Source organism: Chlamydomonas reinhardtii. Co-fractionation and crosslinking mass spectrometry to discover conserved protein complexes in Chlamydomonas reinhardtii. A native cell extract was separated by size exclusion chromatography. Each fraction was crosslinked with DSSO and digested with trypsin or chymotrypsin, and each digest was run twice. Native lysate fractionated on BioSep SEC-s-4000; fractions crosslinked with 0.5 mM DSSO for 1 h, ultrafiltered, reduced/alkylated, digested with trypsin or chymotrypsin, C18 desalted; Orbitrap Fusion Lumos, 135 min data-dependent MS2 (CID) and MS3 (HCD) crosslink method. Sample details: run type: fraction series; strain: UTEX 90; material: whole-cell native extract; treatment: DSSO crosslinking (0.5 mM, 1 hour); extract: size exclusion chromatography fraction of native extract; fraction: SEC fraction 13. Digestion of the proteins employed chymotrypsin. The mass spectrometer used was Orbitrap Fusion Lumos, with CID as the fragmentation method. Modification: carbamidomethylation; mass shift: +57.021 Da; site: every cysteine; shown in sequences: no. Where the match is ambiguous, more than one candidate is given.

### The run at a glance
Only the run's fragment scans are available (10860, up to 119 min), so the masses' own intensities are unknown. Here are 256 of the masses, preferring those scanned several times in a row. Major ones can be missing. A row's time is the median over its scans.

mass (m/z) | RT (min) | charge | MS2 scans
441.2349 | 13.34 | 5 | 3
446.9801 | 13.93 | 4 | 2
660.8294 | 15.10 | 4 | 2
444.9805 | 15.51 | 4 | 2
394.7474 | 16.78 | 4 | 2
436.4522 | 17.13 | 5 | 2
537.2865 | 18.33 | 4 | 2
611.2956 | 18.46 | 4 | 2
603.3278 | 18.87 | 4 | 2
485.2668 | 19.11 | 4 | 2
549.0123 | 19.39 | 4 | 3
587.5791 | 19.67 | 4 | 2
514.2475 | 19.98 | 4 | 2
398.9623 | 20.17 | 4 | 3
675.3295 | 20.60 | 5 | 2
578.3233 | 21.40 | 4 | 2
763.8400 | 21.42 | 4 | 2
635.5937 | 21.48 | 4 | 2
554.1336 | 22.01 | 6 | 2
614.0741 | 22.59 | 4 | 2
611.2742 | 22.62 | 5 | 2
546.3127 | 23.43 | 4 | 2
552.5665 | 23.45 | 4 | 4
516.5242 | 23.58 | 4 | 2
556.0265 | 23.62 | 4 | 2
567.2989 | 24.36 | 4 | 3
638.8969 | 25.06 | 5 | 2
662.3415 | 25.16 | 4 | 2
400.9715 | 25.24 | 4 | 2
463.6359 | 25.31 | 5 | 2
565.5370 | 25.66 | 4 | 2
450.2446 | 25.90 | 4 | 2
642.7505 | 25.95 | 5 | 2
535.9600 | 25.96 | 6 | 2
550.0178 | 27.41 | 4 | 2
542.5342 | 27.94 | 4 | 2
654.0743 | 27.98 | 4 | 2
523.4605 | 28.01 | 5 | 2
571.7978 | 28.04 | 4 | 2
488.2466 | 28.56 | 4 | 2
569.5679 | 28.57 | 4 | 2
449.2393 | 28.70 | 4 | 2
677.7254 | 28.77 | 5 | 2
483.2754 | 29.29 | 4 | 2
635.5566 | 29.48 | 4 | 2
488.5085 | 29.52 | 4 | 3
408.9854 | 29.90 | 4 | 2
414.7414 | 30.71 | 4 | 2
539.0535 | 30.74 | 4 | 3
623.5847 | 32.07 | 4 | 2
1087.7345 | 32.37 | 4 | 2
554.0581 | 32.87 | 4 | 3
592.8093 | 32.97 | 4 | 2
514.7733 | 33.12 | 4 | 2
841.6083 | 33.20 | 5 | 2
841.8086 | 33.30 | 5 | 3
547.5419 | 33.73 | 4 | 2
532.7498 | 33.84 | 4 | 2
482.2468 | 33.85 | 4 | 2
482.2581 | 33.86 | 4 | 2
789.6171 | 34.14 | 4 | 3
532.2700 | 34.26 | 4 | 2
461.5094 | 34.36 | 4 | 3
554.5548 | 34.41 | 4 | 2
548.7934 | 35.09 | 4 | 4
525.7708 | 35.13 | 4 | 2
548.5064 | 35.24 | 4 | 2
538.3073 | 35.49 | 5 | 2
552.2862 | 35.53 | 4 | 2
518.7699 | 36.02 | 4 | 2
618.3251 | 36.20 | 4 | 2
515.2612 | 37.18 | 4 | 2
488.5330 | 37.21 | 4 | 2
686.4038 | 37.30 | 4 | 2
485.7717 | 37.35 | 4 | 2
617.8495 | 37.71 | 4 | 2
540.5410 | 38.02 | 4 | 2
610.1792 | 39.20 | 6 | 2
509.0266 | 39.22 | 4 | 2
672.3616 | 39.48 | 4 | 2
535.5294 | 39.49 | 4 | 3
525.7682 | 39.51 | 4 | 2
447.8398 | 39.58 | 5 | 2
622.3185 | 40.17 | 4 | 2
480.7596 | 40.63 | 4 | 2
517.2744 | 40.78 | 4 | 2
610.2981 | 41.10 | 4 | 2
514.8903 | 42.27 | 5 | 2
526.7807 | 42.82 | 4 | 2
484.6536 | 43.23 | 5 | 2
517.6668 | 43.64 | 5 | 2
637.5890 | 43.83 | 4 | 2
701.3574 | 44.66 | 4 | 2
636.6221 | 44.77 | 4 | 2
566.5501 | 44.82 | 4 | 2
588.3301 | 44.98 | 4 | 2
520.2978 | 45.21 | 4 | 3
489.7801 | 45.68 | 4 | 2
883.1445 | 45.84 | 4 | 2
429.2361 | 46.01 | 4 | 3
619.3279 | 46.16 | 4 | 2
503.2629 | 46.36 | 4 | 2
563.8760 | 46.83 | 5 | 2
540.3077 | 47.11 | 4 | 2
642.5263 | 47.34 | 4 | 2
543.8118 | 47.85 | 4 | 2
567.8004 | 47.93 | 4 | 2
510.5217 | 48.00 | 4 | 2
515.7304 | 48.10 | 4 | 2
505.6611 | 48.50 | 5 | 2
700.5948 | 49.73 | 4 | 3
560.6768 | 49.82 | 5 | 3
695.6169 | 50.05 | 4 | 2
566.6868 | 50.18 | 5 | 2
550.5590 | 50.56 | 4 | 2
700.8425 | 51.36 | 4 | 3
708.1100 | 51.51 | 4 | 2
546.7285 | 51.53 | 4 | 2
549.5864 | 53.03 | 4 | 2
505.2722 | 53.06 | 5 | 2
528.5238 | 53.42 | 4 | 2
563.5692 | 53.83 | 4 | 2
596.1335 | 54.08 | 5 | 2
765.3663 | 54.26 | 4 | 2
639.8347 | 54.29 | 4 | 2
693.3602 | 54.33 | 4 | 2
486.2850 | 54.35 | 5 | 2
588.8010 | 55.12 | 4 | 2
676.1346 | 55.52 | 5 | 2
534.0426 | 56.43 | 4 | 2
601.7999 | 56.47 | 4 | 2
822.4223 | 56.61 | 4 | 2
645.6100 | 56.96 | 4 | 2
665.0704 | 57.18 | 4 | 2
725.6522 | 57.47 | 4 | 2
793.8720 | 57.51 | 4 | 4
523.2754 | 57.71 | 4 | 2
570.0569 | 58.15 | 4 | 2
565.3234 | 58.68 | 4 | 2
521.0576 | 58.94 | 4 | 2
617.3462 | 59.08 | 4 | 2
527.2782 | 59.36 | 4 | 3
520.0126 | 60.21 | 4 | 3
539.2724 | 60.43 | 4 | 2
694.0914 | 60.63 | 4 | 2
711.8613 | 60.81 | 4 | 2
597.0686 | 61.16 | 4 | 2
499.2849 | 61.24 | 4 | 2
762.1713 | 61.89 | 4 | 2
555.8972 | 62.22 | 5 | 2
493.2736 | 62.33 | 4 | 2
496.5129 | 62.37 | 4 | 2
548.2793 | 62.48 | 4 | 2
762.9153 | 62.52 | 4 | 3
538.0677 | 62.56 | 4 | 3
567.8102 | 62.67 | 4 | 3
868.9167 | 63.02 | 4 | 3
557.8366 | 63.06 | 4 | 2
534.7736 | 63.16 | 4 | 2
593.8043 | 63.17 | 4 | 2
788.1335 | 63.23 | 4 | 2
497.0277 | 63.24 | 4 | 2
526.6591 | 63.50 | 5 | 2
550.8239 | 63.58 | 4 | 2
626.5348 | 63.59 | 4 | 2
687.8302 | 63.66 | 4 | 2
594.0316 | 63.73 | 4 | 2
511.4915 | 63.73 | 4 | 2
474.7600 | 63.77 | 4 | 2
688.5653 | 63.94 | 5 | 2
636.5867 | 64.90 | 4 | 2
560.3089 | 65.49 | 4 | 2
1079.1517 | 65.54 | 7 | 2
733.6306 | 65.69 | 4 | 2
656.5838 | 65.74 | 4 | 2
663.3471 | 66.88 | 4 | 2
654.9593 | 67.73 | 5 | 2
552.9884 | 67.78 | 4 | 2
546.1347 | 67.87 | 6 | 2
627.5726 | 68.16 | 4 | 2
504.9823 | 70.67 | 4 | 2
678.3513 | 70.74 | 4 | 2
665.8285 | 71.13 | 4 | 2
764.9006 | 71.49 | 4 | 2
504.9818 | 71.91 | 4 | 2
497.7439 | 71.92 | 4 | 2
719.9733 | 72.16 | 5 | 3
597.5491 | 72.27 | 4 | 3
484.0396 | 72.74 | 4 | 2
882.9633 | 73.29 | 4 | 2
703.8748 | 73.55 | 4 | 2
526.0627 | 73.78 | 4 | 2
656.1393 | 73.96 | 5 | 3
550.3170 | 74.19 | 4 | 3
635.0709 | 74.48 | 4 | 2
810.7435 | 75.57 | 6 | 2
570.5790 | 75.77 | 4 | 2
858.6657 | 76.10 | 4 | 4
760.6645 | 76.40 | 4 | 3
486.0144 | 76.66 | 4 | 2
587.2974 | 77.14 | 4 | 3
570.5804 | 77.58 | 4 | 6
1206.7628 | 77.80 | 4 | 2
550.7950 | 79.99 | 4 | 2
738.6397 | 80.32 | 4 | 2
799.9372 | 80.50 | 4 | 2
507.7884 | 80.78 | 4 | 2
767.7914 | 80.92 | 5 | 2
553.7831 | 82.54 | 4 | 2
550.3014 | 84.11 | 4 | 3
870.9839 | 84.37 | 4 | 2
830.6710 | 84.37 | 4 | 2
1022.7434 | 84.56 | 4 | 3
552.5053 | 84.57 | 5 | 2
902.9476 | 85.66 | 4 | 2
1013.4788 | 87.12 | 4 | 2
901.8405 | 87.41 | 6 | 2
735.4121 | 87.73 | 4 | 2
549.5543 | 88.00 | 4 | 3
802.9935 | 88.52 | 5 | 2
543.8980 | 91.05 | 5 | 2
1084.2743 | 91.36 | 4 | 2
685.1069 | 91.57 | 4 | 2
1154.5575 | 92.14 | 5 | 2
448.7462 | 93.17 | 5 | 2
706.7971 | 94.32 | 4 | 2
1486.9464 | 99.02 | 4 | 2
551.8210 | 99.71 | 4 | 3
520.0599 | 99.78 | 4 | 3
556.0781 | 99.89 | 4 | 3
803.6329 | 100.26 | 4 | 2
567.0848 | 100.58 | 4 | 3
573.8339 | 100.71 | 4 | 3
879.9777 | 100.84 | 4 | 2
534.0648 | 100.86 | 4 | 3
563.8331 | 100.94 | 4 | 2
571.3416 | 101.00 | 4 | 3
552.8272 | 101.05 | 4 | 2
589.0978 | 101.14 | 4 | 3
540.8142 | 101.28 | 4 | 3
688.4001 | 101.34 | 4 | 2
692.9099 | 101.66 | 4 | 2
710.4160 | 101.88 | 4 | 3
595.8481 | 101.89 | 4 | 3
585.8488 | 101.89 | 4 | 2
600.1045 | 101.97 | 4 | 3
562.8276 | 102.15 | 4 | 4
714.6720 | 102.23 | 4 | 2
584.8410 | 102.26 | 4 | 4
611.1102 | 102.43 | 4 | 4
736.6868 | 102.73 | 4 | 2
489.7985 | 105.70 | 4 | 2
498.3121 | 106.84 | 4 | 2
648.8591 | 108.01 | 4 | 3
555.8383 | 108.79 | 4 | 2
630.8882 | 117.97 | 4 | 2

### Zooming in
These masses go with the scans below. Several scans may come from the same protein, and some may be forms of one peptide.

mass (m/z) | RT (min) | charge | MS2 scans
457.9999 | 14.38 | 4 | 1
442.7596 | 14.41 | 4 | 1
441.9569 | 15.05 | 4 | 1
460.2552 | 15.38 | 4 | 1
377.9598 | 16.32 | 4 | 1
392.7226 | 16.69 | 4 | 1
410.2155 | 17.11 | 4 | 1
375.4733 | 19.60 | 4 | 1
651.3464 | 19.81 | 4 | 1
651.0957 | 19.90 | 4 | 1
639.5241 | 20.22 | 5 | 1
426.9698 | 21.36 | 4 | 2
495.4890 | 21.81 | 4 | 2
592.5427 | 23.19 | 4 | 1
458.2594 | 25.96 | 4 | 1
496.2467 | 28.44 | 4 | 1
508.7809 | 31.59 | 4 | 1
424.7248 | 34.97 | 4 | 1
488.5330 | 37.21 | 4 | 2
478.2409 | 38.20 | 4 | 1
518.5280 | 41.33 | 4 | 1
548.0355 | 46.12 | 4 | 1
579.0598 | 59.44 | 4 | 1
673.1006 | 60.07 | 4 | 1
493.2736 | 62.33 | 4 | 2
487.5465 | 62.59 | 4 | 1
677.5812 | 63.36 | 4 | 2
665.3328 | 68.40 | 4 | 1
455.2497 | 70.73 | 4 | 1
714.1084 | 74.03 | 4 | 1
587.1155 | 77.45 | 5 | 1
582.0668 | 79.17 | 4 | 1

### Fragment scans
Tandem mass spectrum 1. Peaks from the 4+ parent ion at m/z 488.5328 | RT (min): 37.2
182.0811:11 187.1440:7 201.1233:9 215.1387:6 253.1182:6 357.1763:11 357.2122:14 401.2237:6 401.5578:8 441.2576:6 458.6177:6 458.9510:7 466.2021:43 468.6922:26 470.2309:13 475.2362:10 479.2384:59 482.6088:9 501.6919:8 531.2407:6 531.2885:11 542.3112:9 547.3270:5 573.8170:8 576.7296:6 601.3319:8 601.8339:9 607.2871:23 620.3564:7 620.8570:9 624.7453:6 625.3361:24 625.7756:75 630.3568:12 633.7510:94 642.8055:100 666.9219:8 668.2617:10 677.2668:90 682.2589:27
Matched peaks: {"531.2885": "y4", "630.3568": "y5 +V", "542.3112": "y9++", "620.3564": "y11++ +GV", "547.3270": "b10++", "441.2576": "b12+++ +DI", "620.8570": "y11++ 13C"}
Sequences that fit:
1. RQAKDLGVPKDIVERNL (fairly confident, 90%)
Source protein: Transcriptional regulatory protein (CHLRE_02g097550v5, A0A2K3E242)

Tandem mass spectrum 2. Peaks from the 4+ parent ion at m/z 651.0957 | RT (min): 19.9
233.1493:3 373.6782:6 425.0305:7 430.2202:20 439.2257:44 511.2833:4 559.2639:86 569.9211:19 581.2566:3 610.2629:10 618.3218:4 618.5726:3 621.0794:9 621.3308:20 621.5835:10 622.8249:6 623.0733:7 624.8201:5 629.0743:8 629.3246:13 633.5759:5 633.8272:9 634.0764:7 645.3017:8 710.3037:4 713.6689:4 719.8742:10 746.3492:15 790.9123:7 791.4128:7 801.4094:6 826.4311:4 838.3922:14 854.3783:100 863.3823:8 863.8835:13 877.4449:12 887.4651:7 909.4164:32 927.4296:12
Matched peaks: {"719.8742": "y12++", "790.9123": "y14++ +AA", "826.4311": "y15++ +A", "511.2833": "b12++", "791.4128": "y14++ 13C"}
Sequences that fit:
1. AAVARAAGPGQAAAPAPERERERADL (tentative, 60%)
Source protein: Kinesin-like protein (CHLRE_09g386700v5, A0A2K3DCE9), if the peptide is right

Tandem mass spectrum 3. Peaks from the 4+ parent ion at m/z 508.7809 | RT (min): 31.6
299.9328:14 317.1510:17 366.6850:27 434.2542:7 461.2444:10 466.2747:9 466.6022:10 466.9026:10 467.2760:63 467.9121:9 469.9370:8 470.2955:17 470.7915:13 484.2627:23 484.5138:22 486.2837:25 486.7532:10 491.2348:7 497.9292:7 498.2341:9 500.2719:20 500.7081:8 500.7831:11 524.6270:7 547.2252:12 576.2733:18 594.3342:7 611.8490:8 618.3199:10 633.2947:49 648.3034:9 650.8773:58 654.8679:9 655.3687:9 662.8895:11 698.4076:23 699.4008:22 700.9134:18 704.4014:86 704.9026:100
Matched peaks: {"461.2444": "y4", "576.2733": "y5 +D", "633.2947": "y6 +G", "317.1510": "y6++", "366.6850": "y7++ +V", "594.3342": "b12++", "650.8773": "b13++ +I", "434.2542": "b13+++", "467.2760": "b14+++ +V", "486.2837": "b15+++ +G", "524.6270": "b16+++ +D"}
Sequences that fit:
1. AAKVSISKEATTIVGDGRTQ (fairly confident, 90%)
Source protein: Uncharacterized protein (CHLRE_07g339150v5, A8ITH8)

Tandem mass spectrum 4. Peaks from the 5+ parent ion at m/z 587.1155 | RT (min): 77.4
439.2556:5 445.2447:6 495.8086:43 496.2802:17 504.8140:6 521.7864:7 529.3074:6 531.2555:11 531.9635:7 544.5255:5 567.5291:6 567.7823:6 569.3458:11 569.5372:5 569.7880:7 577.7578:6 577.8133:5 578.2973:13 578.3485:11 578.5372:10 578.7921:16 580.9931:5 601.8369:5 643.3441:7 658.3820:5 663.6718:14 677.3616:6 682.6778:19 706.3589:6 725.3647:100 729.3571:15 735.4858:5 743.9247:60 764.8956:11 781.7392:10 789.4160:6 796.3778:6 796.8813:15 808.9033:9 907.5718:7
Matched peaks: none made
Sequences that fit: unknown

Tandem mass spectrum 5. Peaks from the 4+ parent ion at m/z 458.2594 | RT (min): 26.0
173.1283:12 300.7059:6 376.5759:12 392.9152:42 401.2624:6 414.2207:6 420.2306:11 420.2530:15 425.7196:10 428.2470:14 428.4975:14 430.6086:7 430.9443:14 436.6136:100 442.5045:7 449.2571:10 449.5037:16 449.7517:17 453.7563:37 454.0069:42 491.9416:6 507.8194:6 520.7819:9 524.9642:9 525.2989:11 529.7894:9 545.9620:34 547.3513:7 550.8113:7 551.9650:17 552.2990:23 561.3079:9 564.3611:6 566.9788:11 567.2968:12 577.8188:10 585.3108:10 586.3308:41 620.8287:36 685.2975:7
Matched peaks: none made
Sequences that fit: unassigned

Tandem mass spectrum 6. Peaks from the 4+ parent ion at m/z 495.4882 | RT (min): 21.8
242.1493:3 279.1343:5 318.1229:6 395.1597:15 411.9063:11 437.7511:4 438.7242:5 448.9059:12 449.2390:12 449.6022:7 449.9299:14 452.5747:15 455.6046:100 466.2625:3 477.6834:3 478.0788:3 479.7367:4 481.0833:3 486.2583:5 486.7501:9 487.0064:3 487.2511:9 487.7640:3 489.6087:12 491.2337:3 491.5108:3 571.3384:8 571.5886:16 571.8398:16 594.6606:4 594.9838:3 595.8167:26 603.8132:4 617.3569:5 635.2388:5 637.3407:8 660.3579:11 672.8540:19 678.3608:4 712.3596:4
Matched peaks: {"595.8167": "y11++", "672.8540": "y13++ +PG", "448.9059": "y13+++", "635.2388": "b5", "318.1229": "b5++", "395.1597": "b7++ +PG", "491.2337": "prec-NH3++++", "449.2390": "y13+++ 13C"}
Sequences that fit:
1. CNRGM(ox)PGPGERIATGRSF (tentative, 60%)
Source protein: Peptidase C1A papain C-terminal domain-containing protein (CHLRE_01g010832v5, A0A2K3E5G0), if the peptide is right

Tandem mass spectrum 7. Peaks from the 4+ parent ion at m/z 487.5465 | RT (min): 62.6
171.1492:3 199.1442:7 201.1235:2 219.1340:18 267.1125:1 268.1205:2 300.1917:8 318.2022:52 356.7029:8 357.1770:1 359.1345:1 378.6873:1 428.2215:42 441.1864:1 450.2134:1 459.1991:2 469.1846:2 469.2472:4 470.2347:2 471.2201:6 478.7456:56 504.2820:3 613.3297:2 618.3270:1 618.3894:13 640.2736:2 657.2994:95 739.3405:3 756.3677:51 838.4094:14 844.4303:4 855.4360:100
Matched peaks: none made
Sequences that fit: no confident match

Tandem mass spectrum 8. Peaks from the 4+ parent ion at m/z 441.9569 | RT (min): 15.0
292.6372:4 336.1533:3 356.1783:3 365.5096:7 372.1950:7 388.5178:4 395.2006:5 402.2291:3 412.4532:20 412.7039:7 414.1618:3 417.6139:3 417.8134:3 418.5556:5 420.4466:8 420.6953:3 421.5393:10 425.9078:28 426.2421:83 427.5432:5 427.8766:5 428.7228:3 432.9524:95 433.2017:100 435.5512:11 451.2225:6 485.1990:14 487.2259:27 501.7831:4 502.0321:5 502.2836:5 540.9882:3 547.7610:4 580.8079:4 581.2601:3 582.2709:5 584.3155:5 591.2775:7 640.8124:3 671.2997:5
Matched peaks: {"414.1618": "y3 +EEH", "485.1990": "y4 +A", "292.6372": "y5++ +V", "671.2997": "y6 +S", "336.1533": "y6++", "547.7610": "b9++", "365.5096": "b9+++", "591.2775": "b10++ +S", "640.8124": "b11++ +V", "427.5432": "b11+++", "451.2225": "b12+++ +A", "582.2709": "b10-H2O++", "427.8766": "b11+++ 13C"}
Sequences that fit:
1. NHIQM(ox)RNPSSVAEEH (leaning, 75%)
Source protein: Elongation factor Tu, chloroplastic (tufA, P17746), if the peptide is right

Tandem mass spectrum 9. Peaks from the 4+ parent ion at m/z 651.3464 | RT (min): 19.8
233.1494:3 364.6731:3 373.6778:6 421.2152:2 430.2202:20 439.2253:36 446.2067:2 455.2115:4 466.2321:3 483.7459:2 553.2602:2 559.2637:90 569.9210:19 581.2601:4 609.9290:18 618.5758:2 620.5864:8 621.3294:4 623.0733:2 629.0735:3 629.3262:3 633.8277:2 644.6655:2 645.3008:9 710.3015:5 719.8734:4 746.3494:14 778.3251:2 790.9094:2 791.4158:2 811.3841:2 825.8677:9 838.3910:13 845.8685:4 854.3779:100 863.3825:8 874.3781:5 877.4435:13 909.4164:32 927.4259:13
Matched peaks: {"719.8734": "y12++", "790.9094": "y14++ +AA", "791.4158": "y14++ 13C"}
Sequences that fit:
1. AAVARAAGPGQAAAPAPERERERADL at M+1 (tentative, 60%)
Source protein: Kinesin-like protein (CHLRE_09g386700v5, A0A2K3DCE9), if the peptide is right

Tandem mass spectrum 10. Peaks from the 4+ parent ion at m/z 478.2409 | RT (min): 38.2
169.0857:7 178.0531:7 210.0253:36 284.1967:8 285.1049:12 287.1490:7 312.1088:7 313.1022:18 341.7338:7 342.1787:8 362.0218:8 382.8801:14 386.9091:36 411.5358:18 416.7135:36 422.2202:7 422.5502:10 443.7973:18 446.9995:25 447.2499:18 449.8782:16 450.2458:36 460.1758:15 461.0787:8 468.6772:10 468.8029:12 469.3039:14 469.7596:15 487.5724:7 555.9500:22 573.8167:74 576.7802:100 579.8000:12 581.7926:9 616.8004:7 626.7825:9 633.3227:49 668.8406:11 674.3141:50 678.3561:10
Matched peaks: {"450.2458": "y3 +QRF", "678.3561": "y5 +DI", "616.8004": "b10++", "411.5358": "b10+++", "674.3141": "b11++ +D", "449.8782": "b11+++", "487.5724": "b12+++ +I"}
Sequences that fit:
1. VTKDDERM(ox)LQDIQRF (tentative, 60%)
Source protein: RNA helicase (CHLRE_06g298650v5, A0A2K3DQS2), if the peptide is right

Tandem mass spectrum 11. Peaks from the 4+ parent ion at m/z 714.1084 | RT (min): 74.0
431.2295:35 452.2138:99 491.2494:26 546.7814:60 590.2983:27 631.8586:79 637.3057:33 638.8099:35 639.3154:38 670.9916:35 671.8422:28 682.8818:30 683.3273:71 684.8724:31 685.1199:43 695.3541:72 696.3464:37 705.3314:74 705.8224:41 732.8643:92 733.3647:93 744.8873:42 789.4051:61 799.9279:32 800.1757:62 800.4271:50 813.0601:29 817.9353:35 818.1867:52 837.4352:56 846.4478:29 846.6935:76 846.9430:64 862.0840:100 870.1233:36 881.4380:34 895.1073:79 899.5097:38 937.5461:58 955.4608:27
Matched peaks: {"637.3057": "y5", "546.7814": "y9++", "590.2983": "y10++ +S", "683.3273": "y12++ +DA", "732.8643": "y13++ +V", "789.4051": "y14++ +I", "813.0601": "y22+++", "862.0840": "y23+++ +F", "895.1073": "y24+++ +V", "638.8099": "b12++", "695.3541": "b13++ +I", "744.8873": "b14++ +V", "881.4380": "b17++ +DAS", "733.3647": "y6-NH3", "639.3154": "b12++ 13C"}
Sequences that fit:
1. GIVFDTDVDRSAIVDASGREINSNRF (fairly confident, 90%)
Source protein: phosphoglucomutase (alpha-D-glucose-1,6-bisphosphate-dependent) (CHLRE_03g144707v5, A0A2K3DV69)

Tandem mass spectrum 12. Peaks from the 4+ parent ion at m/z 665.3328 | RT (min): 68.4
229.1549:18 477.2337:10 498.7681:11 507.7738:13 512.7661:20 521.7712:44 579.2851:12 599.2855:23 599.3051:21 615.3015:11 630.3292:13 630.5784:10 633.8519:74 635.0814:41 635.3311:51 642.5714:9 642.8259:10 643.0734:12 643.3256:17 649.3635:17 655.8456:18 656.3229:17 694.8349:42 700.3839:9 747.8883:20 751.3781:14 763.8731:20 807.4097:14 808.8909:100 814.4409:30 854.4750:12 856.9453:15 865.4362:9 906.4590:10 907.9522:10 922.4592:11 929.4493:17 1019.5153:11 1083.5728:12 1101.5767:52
Matched peaks: none made
Sequences that fit: unidentified

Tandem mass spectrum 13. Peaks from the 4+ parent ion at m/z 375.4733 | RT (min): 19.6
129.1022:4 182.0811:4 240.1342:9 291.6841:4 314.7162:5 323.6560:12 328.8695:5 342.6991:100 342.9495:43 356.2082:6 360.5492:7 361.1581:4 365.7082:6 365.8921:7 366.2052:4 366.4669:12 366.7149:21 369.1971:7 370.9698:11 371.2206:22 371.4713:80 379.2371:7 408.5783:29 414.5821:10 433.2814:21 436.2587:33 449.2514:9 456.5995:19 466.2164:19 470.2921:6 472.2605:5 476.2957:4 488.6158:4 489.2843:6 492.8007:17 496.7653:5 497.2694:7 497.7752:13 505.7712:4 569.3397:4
Matched peaks: {"314.7162": "y5++", "379.2371": "y6++ +E", "436.2587": "y7++ +N", "492.8007": "y8++ +L", "328.8695": "y8+++", "414.5821": "y10+++ +EK", "456.5995": "b11+++", "240.1342": "b2-H2O", "497.2694": "b4-H2O", "505.7712": "b8-NH3++", "370.9698": "prec-H2O++++"}
Sequences that fit:
1. EKEKLNERIARL (confident, 99%)
Source protein: Uncharacterized protein (CHLRE_07g339150v5, A8ITH8)

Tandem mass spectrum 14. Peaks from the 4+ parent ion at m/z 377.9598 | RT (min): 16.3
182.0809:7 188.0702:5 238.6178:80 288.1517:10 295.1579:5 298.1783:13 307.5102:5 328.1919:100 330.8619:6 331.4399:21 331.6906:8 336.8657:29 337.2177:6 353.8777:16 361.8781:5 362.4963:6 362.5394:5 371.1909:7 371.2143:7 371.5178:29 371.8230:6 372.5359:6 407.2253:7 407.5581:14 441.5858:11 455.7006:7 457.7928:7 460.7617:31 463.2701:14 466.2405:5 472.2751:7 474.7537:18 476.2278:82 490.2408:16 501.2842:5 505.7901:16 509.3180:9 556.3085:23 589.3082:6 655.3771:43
Matched peaks: {"490.2408": "y3 +ERW", "589.3082": "y4 +V", "295.1579": "y4++", "460.7617": "b8++", "307.5102": "b8+++"}
Sequences that fit:
1. RITARGQHVERW (tentative, 60%)
Source protein: Uncharacterized protein (CHLRE_07g345500v5, A0A2K3DKY9), if the peptide is right

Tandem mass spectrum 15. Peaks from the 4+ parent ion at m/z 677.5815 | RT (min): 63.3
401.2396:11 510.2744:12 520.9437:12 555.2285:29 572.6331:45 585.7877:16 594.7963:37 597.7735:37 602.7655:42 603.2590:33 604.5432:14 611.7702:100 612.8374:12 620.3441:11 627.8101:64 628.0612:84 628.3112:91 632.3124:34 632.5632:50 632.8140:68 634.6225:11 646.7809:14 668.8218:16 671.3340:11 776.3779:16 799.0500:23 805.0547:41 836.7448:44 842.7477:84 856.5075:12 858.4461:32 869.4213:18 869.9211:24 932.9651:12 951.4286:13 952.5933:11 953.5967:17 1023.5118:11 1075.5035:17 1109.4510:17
Matched peaks: {"869.4213": "y23+++", "520.9437": "b15+++", "805.0547": "b22+++", "842.7477": "b23+++ +L"}
Sequences that fit:
1. TRIHPDGSVVNLAEAM(ox)DPKYDSLY (tentative, 60%)
Source protein: Sulfatase N-terminal domain-containing protein (CHLRE_04g226050v5, A0A2K3DUM3), if the peptide is right

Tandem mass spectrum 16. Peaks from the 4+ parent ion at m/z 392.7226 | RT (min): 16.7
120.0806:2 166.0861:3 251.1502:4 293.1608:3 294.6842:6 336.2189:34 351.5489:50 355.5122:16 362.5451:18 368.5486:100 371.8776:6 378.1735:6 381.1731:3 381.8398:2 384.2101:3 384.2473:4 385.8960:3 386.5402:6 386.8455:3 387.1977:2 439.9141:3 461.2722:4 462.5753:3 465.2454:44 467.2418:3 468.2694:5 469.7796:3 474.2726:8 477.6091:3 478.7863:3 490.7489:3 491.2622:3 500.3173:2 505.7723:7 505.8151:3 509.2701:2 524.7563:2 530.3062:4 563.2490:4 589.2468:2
Matched peaks: {"166.0861": "y1 +F", "509.2701": "y4 +TNK", "368.5486": "y9+++", "439.9141": "y11+++ +VD", "477.6091": "y12+++ +L", "251.1502": "b2 +HL", "465.2454": "b4 +VD", "530.3062": "b9++", "468.2694": "b12+++ +TNK", "491.2622": "y4-H2O", "120.0806": "Imm-F"}
Sequences that fit:
1. HLVDNRPVKTNKF (fairly confident, 85%)
Source protein: Eukaryotic translation initiation factor 3 subunit 7 (CHLRE_05g242300v5, A0A2K3DSI2)

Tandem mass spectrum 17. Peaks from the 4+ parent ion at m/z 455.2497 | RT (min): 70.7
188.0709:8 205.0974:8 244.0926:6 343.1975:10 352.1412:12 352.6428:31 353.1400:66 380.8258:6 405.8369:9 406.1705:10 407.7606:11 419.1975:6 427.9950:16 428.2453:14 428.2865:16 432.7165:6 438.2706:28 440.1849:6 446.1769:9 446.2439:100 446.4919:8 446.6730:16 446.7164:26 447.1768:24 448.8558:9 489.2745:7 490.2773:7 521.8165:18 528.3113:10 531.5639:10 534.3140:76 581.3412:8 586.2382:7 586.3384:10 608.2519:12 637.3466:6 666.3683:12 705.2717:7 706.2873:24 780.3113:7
Matched peaks: {"407.7606": "y7++", "521.8165": "y9++ +DL", "586.3384": "y10++ +E", "534.3140": "y14+++"}
Sequences that fit:
1. GCSKLTEDLVARVEKL (fairly confident, 90%)
Source protein: Tryptophan--tRNA ligase, cytoplasmic (CHLRE_12g522350v5, A8J5U1)

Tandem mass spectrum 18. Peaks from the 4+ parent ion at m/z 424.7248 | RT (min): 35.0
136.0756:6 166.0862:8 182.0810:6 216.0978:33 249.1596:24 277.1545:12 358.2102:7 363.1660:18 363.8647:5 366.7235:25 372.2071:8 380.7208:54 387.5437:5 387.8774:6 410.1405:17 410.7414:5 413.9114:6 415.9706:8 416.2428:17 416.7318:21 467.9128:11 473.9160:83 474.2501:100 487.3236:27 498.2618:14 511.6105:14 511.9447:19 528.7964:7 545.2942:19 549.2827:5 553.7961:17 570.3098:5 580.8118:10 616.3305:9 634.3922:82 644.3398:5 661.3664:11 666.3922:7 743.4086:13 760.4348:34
Matched peaks: {"545.2942": "y8++", "363.8647": "y8+++", "580.8118": "y9++ +A", "387.5437": "y9+++", "616.3305": "y10++ +A", "473.9160": "y12+++ +ST", "511.6105": "y13+++ +L", "277.1545": "b2 +YL", "249.1596": "a2", "136.0756": "Imm-Y", "387.8774": "y9+++ 13C", "474.2501": "y12+++ 13C", "511.9447": "y13+++ 13C"}
Sequences that fit:
1. YLSTAASEDRLKRW (fairly confident, 90%)
Source protein: Peptidase C1A papain C-terminal domain-containing protein (CHLRE_01g010832v5, A0A2K3E5G0)

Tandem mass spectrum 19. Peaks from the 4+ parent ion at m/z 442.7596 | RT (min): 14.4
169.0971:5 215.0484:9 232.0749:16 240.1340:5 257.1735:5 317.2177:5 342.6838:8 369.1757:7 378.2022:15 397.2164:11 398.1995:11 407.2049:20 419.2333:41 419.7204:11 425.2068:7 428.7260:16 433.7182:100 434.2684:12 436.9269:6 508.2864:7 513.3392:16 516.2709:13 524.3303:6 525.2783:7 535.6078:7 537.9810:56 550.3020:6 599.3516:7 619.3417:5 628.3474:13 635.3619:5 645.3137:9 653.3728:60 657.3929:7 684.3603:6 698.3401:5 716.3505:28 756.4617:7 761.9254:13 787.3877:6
Matched peaks: {"317.2177": "y3 +AVK", "513.3392": "y5 +PV", "257.1735": "y5++", "537.9810": "y16+++", "628.3474": "b13++", "419.2333": "b13+++", "761.9254": "b16++ +PVA", "508.2864": "b16+++", "428.7260": "y9-NH3++", "619.3417": "b13-H2O++", "369.1757": "int GDPV"}
Sequences that fit:
1. GVVRAGAKRSTGDPVAVK (tentative, 60%)
Source protein: Calcium-dependent protein kinase (CrCDPK1, A8IHF4), if the peptide is right

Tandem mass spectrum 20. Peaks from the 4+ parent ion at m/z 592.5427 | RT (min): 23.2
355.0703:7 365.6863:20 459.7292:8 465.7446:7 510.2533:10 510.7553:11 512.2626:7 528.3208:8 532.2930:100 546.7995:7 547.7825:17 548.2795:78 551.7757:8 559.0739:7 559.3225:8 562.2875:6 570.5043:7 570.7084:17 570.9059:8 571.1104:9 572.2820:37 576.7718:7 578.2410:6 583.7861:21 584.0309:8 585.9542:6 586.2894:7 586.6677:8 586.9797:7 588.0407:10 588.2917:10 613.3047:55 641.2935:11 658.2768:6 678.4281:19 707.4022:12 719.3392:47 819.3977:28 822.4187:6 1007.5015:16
Matched peaks: {"576.7718": "y9++", "641.2935": "y10++ +E", "719.3392": "y12++ +GV", "819.3977": "y14++ +SI", "365.6863": "b6++", "465.7446": "b8++ +SI", "588.0407": "prec-H2O++++", "588.2917": "prec-H2O++++ 13C"}
Sequences that fit:
1. CGKRLDSIGVENTEENRRAY (tentative, 60%)
Source protein: Fructose-bisphosphate aldolase 1, chloroplastic (ALDCHL, Q42690), if the peptide is right

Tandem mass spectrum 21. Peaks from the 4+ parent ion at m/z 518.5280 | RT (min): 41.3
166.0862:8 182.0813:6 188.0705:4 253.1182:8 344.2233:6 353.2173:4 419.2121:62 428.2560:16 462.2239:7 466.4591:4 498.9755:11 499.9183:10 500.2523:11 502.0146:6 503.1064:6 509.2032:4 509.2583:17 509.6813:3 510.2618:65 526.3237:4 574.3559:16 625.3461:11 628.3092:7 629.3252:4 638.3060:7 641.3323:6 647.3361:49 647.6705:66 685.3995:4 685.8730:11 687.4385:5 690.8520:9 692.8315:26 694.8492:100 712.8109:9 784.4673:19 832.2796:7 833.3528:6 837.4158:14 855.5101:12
Matched peaks: {"574.3559": "y5", "687.4385": "y6 +I", "344.2233": "y6++", "628.3092": "b11++", "419.2121": "b11+++", "692.8315": "b12++ +E", "462.2239": "b12+++", "499.9183": "b13+++ +I", "647.3361": "b17+++", "500.2523": "b13+++ 13C", "647.6705": "b17+++ 13C"}
Sequences that fit:
1. DNNRQTRLEGAEINKSLL (tentative, 60%)
Source protein: Kinesin-like protein (CHLRE_09g386700v5, A0A2K3DCE9), if the peptide is right

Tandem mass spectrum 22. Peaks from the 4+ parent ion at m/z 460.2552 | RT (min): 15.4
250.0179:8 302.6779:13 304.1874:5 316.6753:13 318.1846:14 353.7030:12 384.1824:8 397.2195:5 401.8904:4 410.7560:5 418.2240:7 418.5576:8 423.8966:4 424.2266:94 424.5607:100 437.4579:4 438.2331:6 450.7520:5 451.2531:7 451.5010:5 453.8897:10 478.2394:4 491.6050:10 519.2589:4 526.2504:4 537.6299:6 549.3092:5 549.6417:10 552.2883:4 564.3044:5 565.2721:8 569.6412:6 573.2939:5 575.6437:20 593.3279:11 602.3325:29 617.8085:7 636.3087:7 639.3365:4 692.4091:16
Matched peaks: {"526.2504": "y4", "639.3365": "y5 +L", "537.6299": "y14+++", "575.6437": "y15+++ +N"}
Sequences that fit:
1. INTKKAAKQSELDKTY (fairly confident, 85%)
Source protein: ATP synthase subunit b', chloroplastic (ATPF2, A8J785)

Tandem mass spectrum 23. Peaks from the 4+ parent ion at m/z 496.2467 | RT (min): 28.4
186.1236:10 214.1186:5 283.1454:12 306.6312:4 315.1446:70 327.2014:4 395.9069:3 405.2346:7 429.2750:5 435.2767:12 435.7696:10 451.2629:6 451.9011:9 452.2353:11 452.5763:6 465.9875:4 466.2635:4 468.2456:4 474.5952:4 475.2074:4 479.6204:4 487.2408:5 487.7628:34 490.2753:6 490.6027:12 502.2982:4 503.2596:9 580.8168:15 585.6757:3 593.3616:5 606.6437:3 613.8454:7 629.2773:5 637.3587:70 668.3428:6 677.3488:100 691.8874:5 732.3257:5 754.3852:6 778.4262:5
Matched peaks: {"754.3852": "y14++", "503.2596": "y14+++", "475.2074": "b4", "629.2773": "b6 +PG", "315.1446": "b6++", "306.6312": "b6-NH3++"}
Sequences that fit:
1. NRGM(ox)PGPGERIATGRSFY (tentative, 60%)
Source protein: Peptidase C1A papain C-terminal domain-containing protein (CHLRE_01g010832v5, A0A2K3E5G0), if the peptide is right

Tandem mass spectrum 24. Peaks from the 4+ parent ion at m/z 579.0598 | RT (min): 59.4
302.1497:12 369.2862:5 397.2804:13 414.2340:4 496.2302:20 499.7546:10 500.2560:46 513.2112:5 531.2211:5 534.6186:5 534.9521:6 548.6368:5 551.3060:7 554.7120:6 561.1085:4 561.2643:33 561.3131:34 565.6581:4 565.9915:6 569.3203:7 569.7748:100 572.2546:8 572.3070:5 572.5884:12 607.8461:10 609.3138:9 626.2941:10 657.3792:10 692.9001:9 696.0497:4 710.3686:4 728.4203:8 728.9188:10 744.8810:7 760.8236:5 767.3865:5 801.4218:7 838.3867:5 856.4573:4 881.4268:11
Matched peaks: {"551.3060": "y10++", "607.8461": "y11++ +I", "657.3792": "y12++ +V", "692.9001": "y13++ +A", "728.4203": "y14++ +A", "728.9188": "y14++ 13C"}
Sequences that fit:
1. NNDKEEKAAVIAASERARDIL (fairly confident, 90%)
Source protein: Anticodon-binding domain-containing protein (CHLRE_07g351300v5, A0A2K3DLB8)

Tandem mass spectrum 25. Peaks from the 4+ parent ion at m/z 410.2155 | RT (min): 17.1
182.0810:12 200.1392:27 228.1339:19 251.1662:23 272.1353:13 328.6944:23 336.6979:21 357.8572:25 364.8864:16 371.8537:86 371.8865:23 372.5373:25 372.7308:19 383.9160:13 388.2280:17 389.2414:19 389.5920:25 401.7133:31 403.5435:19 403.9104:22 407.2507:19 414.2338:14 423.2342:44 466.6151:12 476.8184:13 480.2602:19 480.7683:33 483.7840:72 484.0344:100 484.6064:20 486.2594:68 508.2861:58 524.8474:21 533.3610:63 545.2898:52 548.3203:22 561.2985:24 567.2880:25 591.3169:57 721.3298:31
Matched peaks: {"182.0810": "y1 +Y", "567.2880": "y5", "423.2342": "b7++", "357.8572": "b9+++ +PE", "486.2594": "b13+++", "414.2338": "b7-H2O++"}
Sequences that fit:
1. KVPRNSYPEGRTAY (tentative, 55%)
Source protein: Uncharacterized protein (CHLRE_07g345500v5, A0A2K3DKY9), if the peptide is right

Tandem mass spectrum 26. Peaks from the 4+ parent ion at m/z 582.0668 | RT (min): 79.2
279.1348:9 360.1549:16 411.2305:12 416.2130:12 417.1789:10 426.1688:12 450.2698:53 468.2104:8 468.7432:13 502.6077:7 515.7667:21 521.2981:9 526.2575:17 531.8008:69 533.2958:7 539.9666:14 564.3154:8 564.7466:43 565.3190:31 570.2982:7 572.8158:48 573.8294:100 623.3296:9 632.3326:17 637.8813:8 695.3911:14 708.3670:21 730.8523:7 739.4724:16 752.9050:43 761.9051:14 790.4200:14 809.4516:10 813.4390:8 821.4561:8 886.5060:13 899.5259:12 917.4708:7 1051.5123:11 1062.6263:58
Matched peaks: {"899.5259": "y8", "450.2698": "y8++", "531.8008": "y9++ +Y", "637.8813": "y11++ +LV", "695.3911": "y12++ +D", "752.9050": "y13++ +D", "809.4516": "y14++ +L", "539.9666": "y14+++", "708.3670": "b7", "821.4561": "b8 +L", "411.2305": "b8++", "468.7432": "b9++ +D", "1051.5123": "b10 +D", "526.2575": "b10++", "632.3326": "b12++ +LV", "623.3296": "b12-H2O++"}
Sequences that fit:
1. TAVHDAILDDLVYPTEIVGKR (fairly confident, 90%)
Source protein: 40S ribosomal protein S7 (CHLRE_12g498900v5, A8JGI9)

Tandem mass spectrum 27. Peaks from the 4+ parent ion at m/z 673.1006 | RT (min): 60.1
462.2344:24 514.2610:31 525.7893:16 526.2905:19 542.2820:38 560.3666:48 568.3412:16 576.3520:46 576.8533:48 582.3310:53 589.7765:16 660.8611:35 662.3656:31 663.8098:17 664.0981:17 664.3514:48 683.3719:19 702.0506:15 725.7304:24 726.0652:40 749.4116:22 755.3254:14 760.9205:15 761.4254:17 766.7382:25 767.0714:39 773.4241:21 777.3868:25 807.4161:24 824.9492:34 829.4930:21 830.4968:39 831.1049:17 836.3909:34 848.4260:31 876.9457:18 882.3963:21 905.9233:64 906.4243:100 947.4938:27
Matched peaks: {"660.8611": "y11++", "760.9205": "y13++ +TV", "824.9492": "y14++ +Q", "702.0506": "y18+++", "725.7304": "y19+++ +A", "749.4116": "y20+++ +A", "726.0652": "y19+++ 13C", "761.4254": "y13++ 13C"}
Sequences that fit:
1. EDQAAADRAIQTVNQKEIEGKIVY (leaning, 80%)
Source protein: Polyadenylate-binding protein (CHLRE_01g039300v5, A0A2K3E7A5), if the peptide is right

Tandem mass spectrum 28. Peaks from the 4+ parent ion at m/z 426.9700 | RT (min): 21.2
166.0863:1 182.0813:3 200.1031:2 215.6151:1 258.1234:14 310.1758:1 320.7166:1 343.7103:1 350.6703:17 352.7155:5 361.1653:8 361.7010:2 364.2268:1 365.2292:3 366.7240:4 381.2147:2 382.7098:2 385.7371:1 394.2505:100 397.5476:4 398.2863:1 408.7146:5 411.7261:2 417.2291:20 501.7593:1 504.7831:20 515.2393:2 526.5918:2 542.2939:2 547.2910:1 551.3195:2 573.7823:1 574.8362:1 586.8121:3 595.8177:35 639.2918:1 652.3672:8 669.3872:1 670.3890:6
Matched peaks: {"166.0863": "y1 +F", "547.2910": "y10++", "595.8177": "y11++ +P", "397.5476": "y11+++", "361.1653": "b3 +RGM(ox)", "515.2393": "b5 +PG", "258.1234": "b5++", "586.8121": "y11-H2O++"}
Sequences that fit:
1. RGM(ox)PGPGERIATGRSF (fairly confident, 85%)
Source protein: Peptidase C1A papain C-terminal domain-containing protein (CHLRE_01g010832v5, A0A2K3E5G0)

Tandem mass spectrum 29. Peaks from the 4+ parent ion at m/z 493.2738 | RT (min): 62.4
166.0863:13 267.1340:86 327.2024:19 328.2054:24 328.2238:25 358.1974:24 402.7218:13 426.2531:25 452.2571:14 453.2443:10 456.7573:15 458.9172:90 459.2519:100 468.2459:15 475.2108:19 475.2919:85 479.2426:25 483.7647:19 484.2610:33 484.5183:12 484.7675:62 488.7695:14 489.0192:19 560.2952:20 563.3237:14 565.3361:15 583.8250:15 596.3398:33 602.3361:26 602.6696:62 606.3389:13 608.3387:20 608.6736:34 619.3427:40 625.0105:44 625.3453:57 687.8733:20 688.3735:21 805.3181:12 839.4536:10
Matched peaks: {"166.0863": "y1 +F", "565.3361": "y5", "426.2531": "y8++ +GTK", "583.8250": "y11++ +VSE", "619.3427": "y12++ +A", "687.8733": "y13++ +H", "458.9172": "y13+++", "625.0105": "y18+++", "468.2459": "b5", "596.3398": "b6 +K", "402.7218": "b8++ +HA", "452.2571": "b9++ +V", "560.2952": "b11++ +SE", "602.3361": "b18+++", "358.1974": "b7-H2O++", "488.7695": "prec-H2O++++", "489.0192": "prec-NH3++++", "459.2519": "y13+++ 13C", "625.3453": "y18+++ 13C", "688.3735": "y13++ 13C"}
Sequences that fit:
1. PGELAKHAVSEGTKAVTKF (confident, 99%)
Source protein: Histone H2B.3 (P54346) (or a close relative)

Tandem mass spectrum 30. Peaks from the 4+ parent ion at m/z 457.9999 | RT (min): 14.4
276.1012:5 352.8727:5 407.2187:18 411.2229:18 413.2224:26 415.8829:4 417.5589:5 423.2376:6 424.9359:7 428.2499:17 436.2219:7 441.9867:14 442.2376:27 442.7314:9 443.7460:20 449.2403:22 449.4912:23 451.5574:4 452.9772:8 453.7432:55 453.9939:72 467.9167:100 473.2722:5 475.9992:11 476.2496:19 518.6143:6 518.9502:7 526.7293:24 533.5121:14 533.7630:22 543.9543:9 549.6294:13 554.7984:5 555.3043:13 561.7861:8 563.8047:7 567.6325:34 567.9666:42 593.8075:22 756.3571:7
Matched peaks: {"756.3571": "y6", "442.7314": "y7++ +K", "593.8075": "y10++ +SSK", "467.9167": "y12+++ +SK", "543.9543": "y14+++ +VE", "567.6325": "y15+++ +A", "428.2499": "b4", "473.2722": "b9++", "555.3043": "b15+++", "411.2229": "b4-NH3", "453.7432": "prec-NH3++++", "453.9939": "prec-NH3++++ 13C", "567.9666": "y15+++ 13C"}
Sequences that fit:
1. KAVESKSSKKGEKEFF (fairly confident, 90%)
Source protein: Uncharacterized protein (CHLRE_01g011000v5, A8HP90)

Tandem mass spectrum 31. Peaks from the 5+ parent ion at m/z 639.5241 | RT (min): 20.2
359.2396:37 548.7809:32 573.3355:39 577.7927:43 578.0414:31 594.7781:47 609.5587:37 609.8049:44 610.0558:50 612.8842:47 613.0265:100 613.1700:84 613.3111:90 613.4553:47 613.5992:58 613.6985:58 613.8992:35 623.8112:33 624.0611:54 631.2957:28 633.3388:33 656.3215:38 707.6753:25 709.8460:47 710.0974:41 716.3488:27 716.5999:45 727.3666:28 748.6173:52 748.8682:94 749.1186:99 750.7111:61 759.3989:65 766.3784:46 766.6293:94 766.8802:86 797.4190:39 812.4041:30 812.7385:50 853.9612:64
Matched peaks: {"359.2396": "y3 +RAL", "573.3355": "y5 +DV", "759.3989": "y7 +GE", "750.7111": "b27+++", "812.4041": "b29+++ +GQ", "812.7385": "b29+++ 13C"}
Sequences that fit:
1. VAPKEDGPSTTGRGAGGGGKAAAAGGAGQGEDVRAL (tentative, 60%)
Source protein: KRR-R motif-containing protein 1 (CHLRE_12g508200v5, A0A2K3D2R4), if the peptide is right

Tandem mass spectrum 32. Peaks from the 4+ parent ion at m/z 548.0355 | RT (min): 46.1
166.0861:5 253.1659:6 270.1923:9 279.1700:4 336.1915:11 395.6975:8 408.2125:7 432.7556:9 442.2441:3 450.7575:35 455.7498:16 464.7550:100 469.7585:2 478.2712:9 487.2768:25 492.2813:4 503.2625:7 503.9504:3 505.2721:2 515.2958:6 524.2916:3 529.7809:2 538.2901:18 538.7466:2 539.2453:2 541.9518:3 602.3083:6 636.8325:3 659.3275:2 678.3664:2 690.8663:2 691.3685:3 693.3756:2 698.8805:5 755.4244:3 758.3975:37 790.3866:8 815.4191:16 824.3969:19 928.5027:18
Matched peaks: none made
Sequences that fit: unknown

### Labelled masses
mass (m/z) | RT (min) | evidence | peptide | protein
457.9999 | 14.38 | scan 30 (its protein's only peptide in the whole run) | KAVESKSSKKGEKEFF | Uncharacterized protein (A8HP90) (rests on one peptide)
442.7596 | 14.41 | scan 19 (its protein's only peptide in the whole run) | GVVRAGAKRSTGDPVAVK (uncertain) | CrCDPK1, if the peptide is right (rests on one peptide)
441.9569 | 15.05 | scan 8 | NHIQM(ox)RNPSSVAEEH (uncertain) | tufA, if the peptide is right
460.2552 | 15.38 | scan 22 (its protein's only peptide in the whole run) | INTKKAAKQSELDKTY | ATPF2 (rests on one peptide)
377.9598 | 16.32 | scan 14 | RITARGQHVERW (uncertain) | Uncharacterized protein (A0A2K3DKY9), if the peptide is right
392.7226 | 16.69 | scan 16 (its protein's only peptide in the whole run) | HLVDNRPVKTNKF | Eukaryotic translation initiation factor 3 subunit 7 (A0A2K3DSI2) (rests on one peptide)
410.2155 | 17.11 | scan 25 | KVPRNSYPEGRTAY (uncertain) | Uncharacterized protein (A0A2K3DKY9), if the peptide is right
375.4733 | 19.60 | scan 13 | EKEKLNERIARL | Uncharacterized protein (A8ITH8)
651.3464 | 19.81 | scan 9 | AAVARAAGPGQAAAPAPERERERADL at M+1 (uncertain) | Kinesin-like protein (A0A2K3DCE9), if the peptide is right
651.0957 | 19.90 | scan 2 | AAVARAAGPGQAAAPAPERERERADL (uncertain) | Kinesin-like protein (A0A2K3DCE9), if the peptide is right
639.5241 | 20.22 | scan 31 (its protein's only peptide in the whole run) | VAPKEDGPSTTGRGAGGGGKAAAAGGAGQGEDVRAL (uncertain) | KRR-R motif-containing protein 1 (A0A2K3D2R4), if the peptide is right (rests on one peptide)
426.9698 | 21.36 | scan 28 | RGM(ox)PGPGERIATGRSF | Peptidase C1A papain C-terminal domain-containing protein (A0A2K3E5G0)
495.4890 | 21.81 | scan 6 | CNRGM(ox)PGPGERIATGRSF (uncertain) | Peptidase C1A papain C-terminal domain-containing protein (A0A2K3E5G0), if the peptide is right
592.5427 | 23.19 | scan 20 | CGKRLDSIGVENTEENRRAY (uncertain) | ALDCHL, if the peptide is right
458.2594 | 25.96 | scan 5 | unlabelled | -
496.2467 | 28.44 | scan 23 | NRGM(ox)PGPGERIATGRSFY (uncertain) | Peptidase C1A papain C-terminal domain-containing protein (A0A2K3E5G0), if the peptide is right
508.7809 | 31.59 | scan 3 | AAKVSISKEATTIVGDGRTQ | Uncharacterized protein (A8ITH8)
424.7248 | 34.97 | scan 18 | YLSTAASEDRLKRW | Peptidase C1A papain C-terminal domain-containing protein (A0A2K3E5G0)
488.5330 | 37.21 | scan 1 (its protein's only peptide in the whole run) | RQAKDLGVPKDIVERNL | Transcriptional regulatory protein (A0A2K3E242) (rests on one peptide)
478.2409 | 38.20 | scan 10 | VTKDDERM(ox)LQDIQRF (uncertain) | RNA helicase (A0A2K3DQS2), if the peptide is right
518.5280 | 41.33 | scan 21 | DNNRQTRLEGAEINKSLL (uncertain) | Kinesin-like protein (A0A2K3DCE9), if the peptide is right
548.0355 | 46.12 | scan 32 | unlabelled | -
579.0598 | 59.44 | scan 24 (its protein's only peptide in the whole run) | NNDKEEKAAVIAASERARDIL | Anticodon-binding domain-containing protein (A0A2K3DLB8) (rests on one peptide)
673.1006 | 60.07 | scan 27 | EDQAAADRAIQTVNQKEIEGKIVY (uncertain) | Polyadenylate-binding protein (A0A2K3E7A5), if the peptide is right
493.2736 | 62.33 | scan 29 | PGELAKHAVSEGTKAVTKF | Histone H2B.3 (P54346) (or a close relative)
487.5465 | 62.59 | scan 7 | unlabelled | -
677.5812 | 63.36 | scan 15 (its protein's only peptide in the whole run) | TRIHPDGSVVNLAEAM(ox)DPKYDSLY (uncertain) | Sulfatase N-terminal domain-containing protein (A0A2K3DUM3), if the peptide is right (rests on one peptide)
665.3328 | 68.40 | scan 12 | unlabelled | -
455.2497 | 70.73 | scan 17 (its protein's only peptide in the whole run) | GCSKLTEDLVARVEKL | Tryptophan--tRNA ligase, cytoplasmic (A8J5U1) (rests on one peptide)
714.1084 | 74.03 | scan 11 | GIVFDTDVDRSAIVDASGREINSNRF | phosphoglucomutase (alpha-D-glucose-1,6-bisphosphate-dependent) (A0A2K3DV69)
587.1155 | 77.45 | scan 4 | unlabelled | -
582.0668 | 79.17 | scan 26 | TAVHDAILDDLVYPTEIVGKR | 40S ribosomal protein S7 (A8JGI9)

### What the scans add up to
- Scans 3 and 13: 2 peptides of Uncharacterized protein (CHLRE_07g339150v5, A8ITH8). These scans cover residues 351-370 and 392-403 of its 577 residues.
- Scans 18 and 28: 2 peptides of Peptidase C1A papain C-terminal domain-containing protein (CHLRE_01g010832v5, A0A2K3E5G0). These scans cover residues 336-365 of its 620 residues. Scans 6 and 23 may belong here too.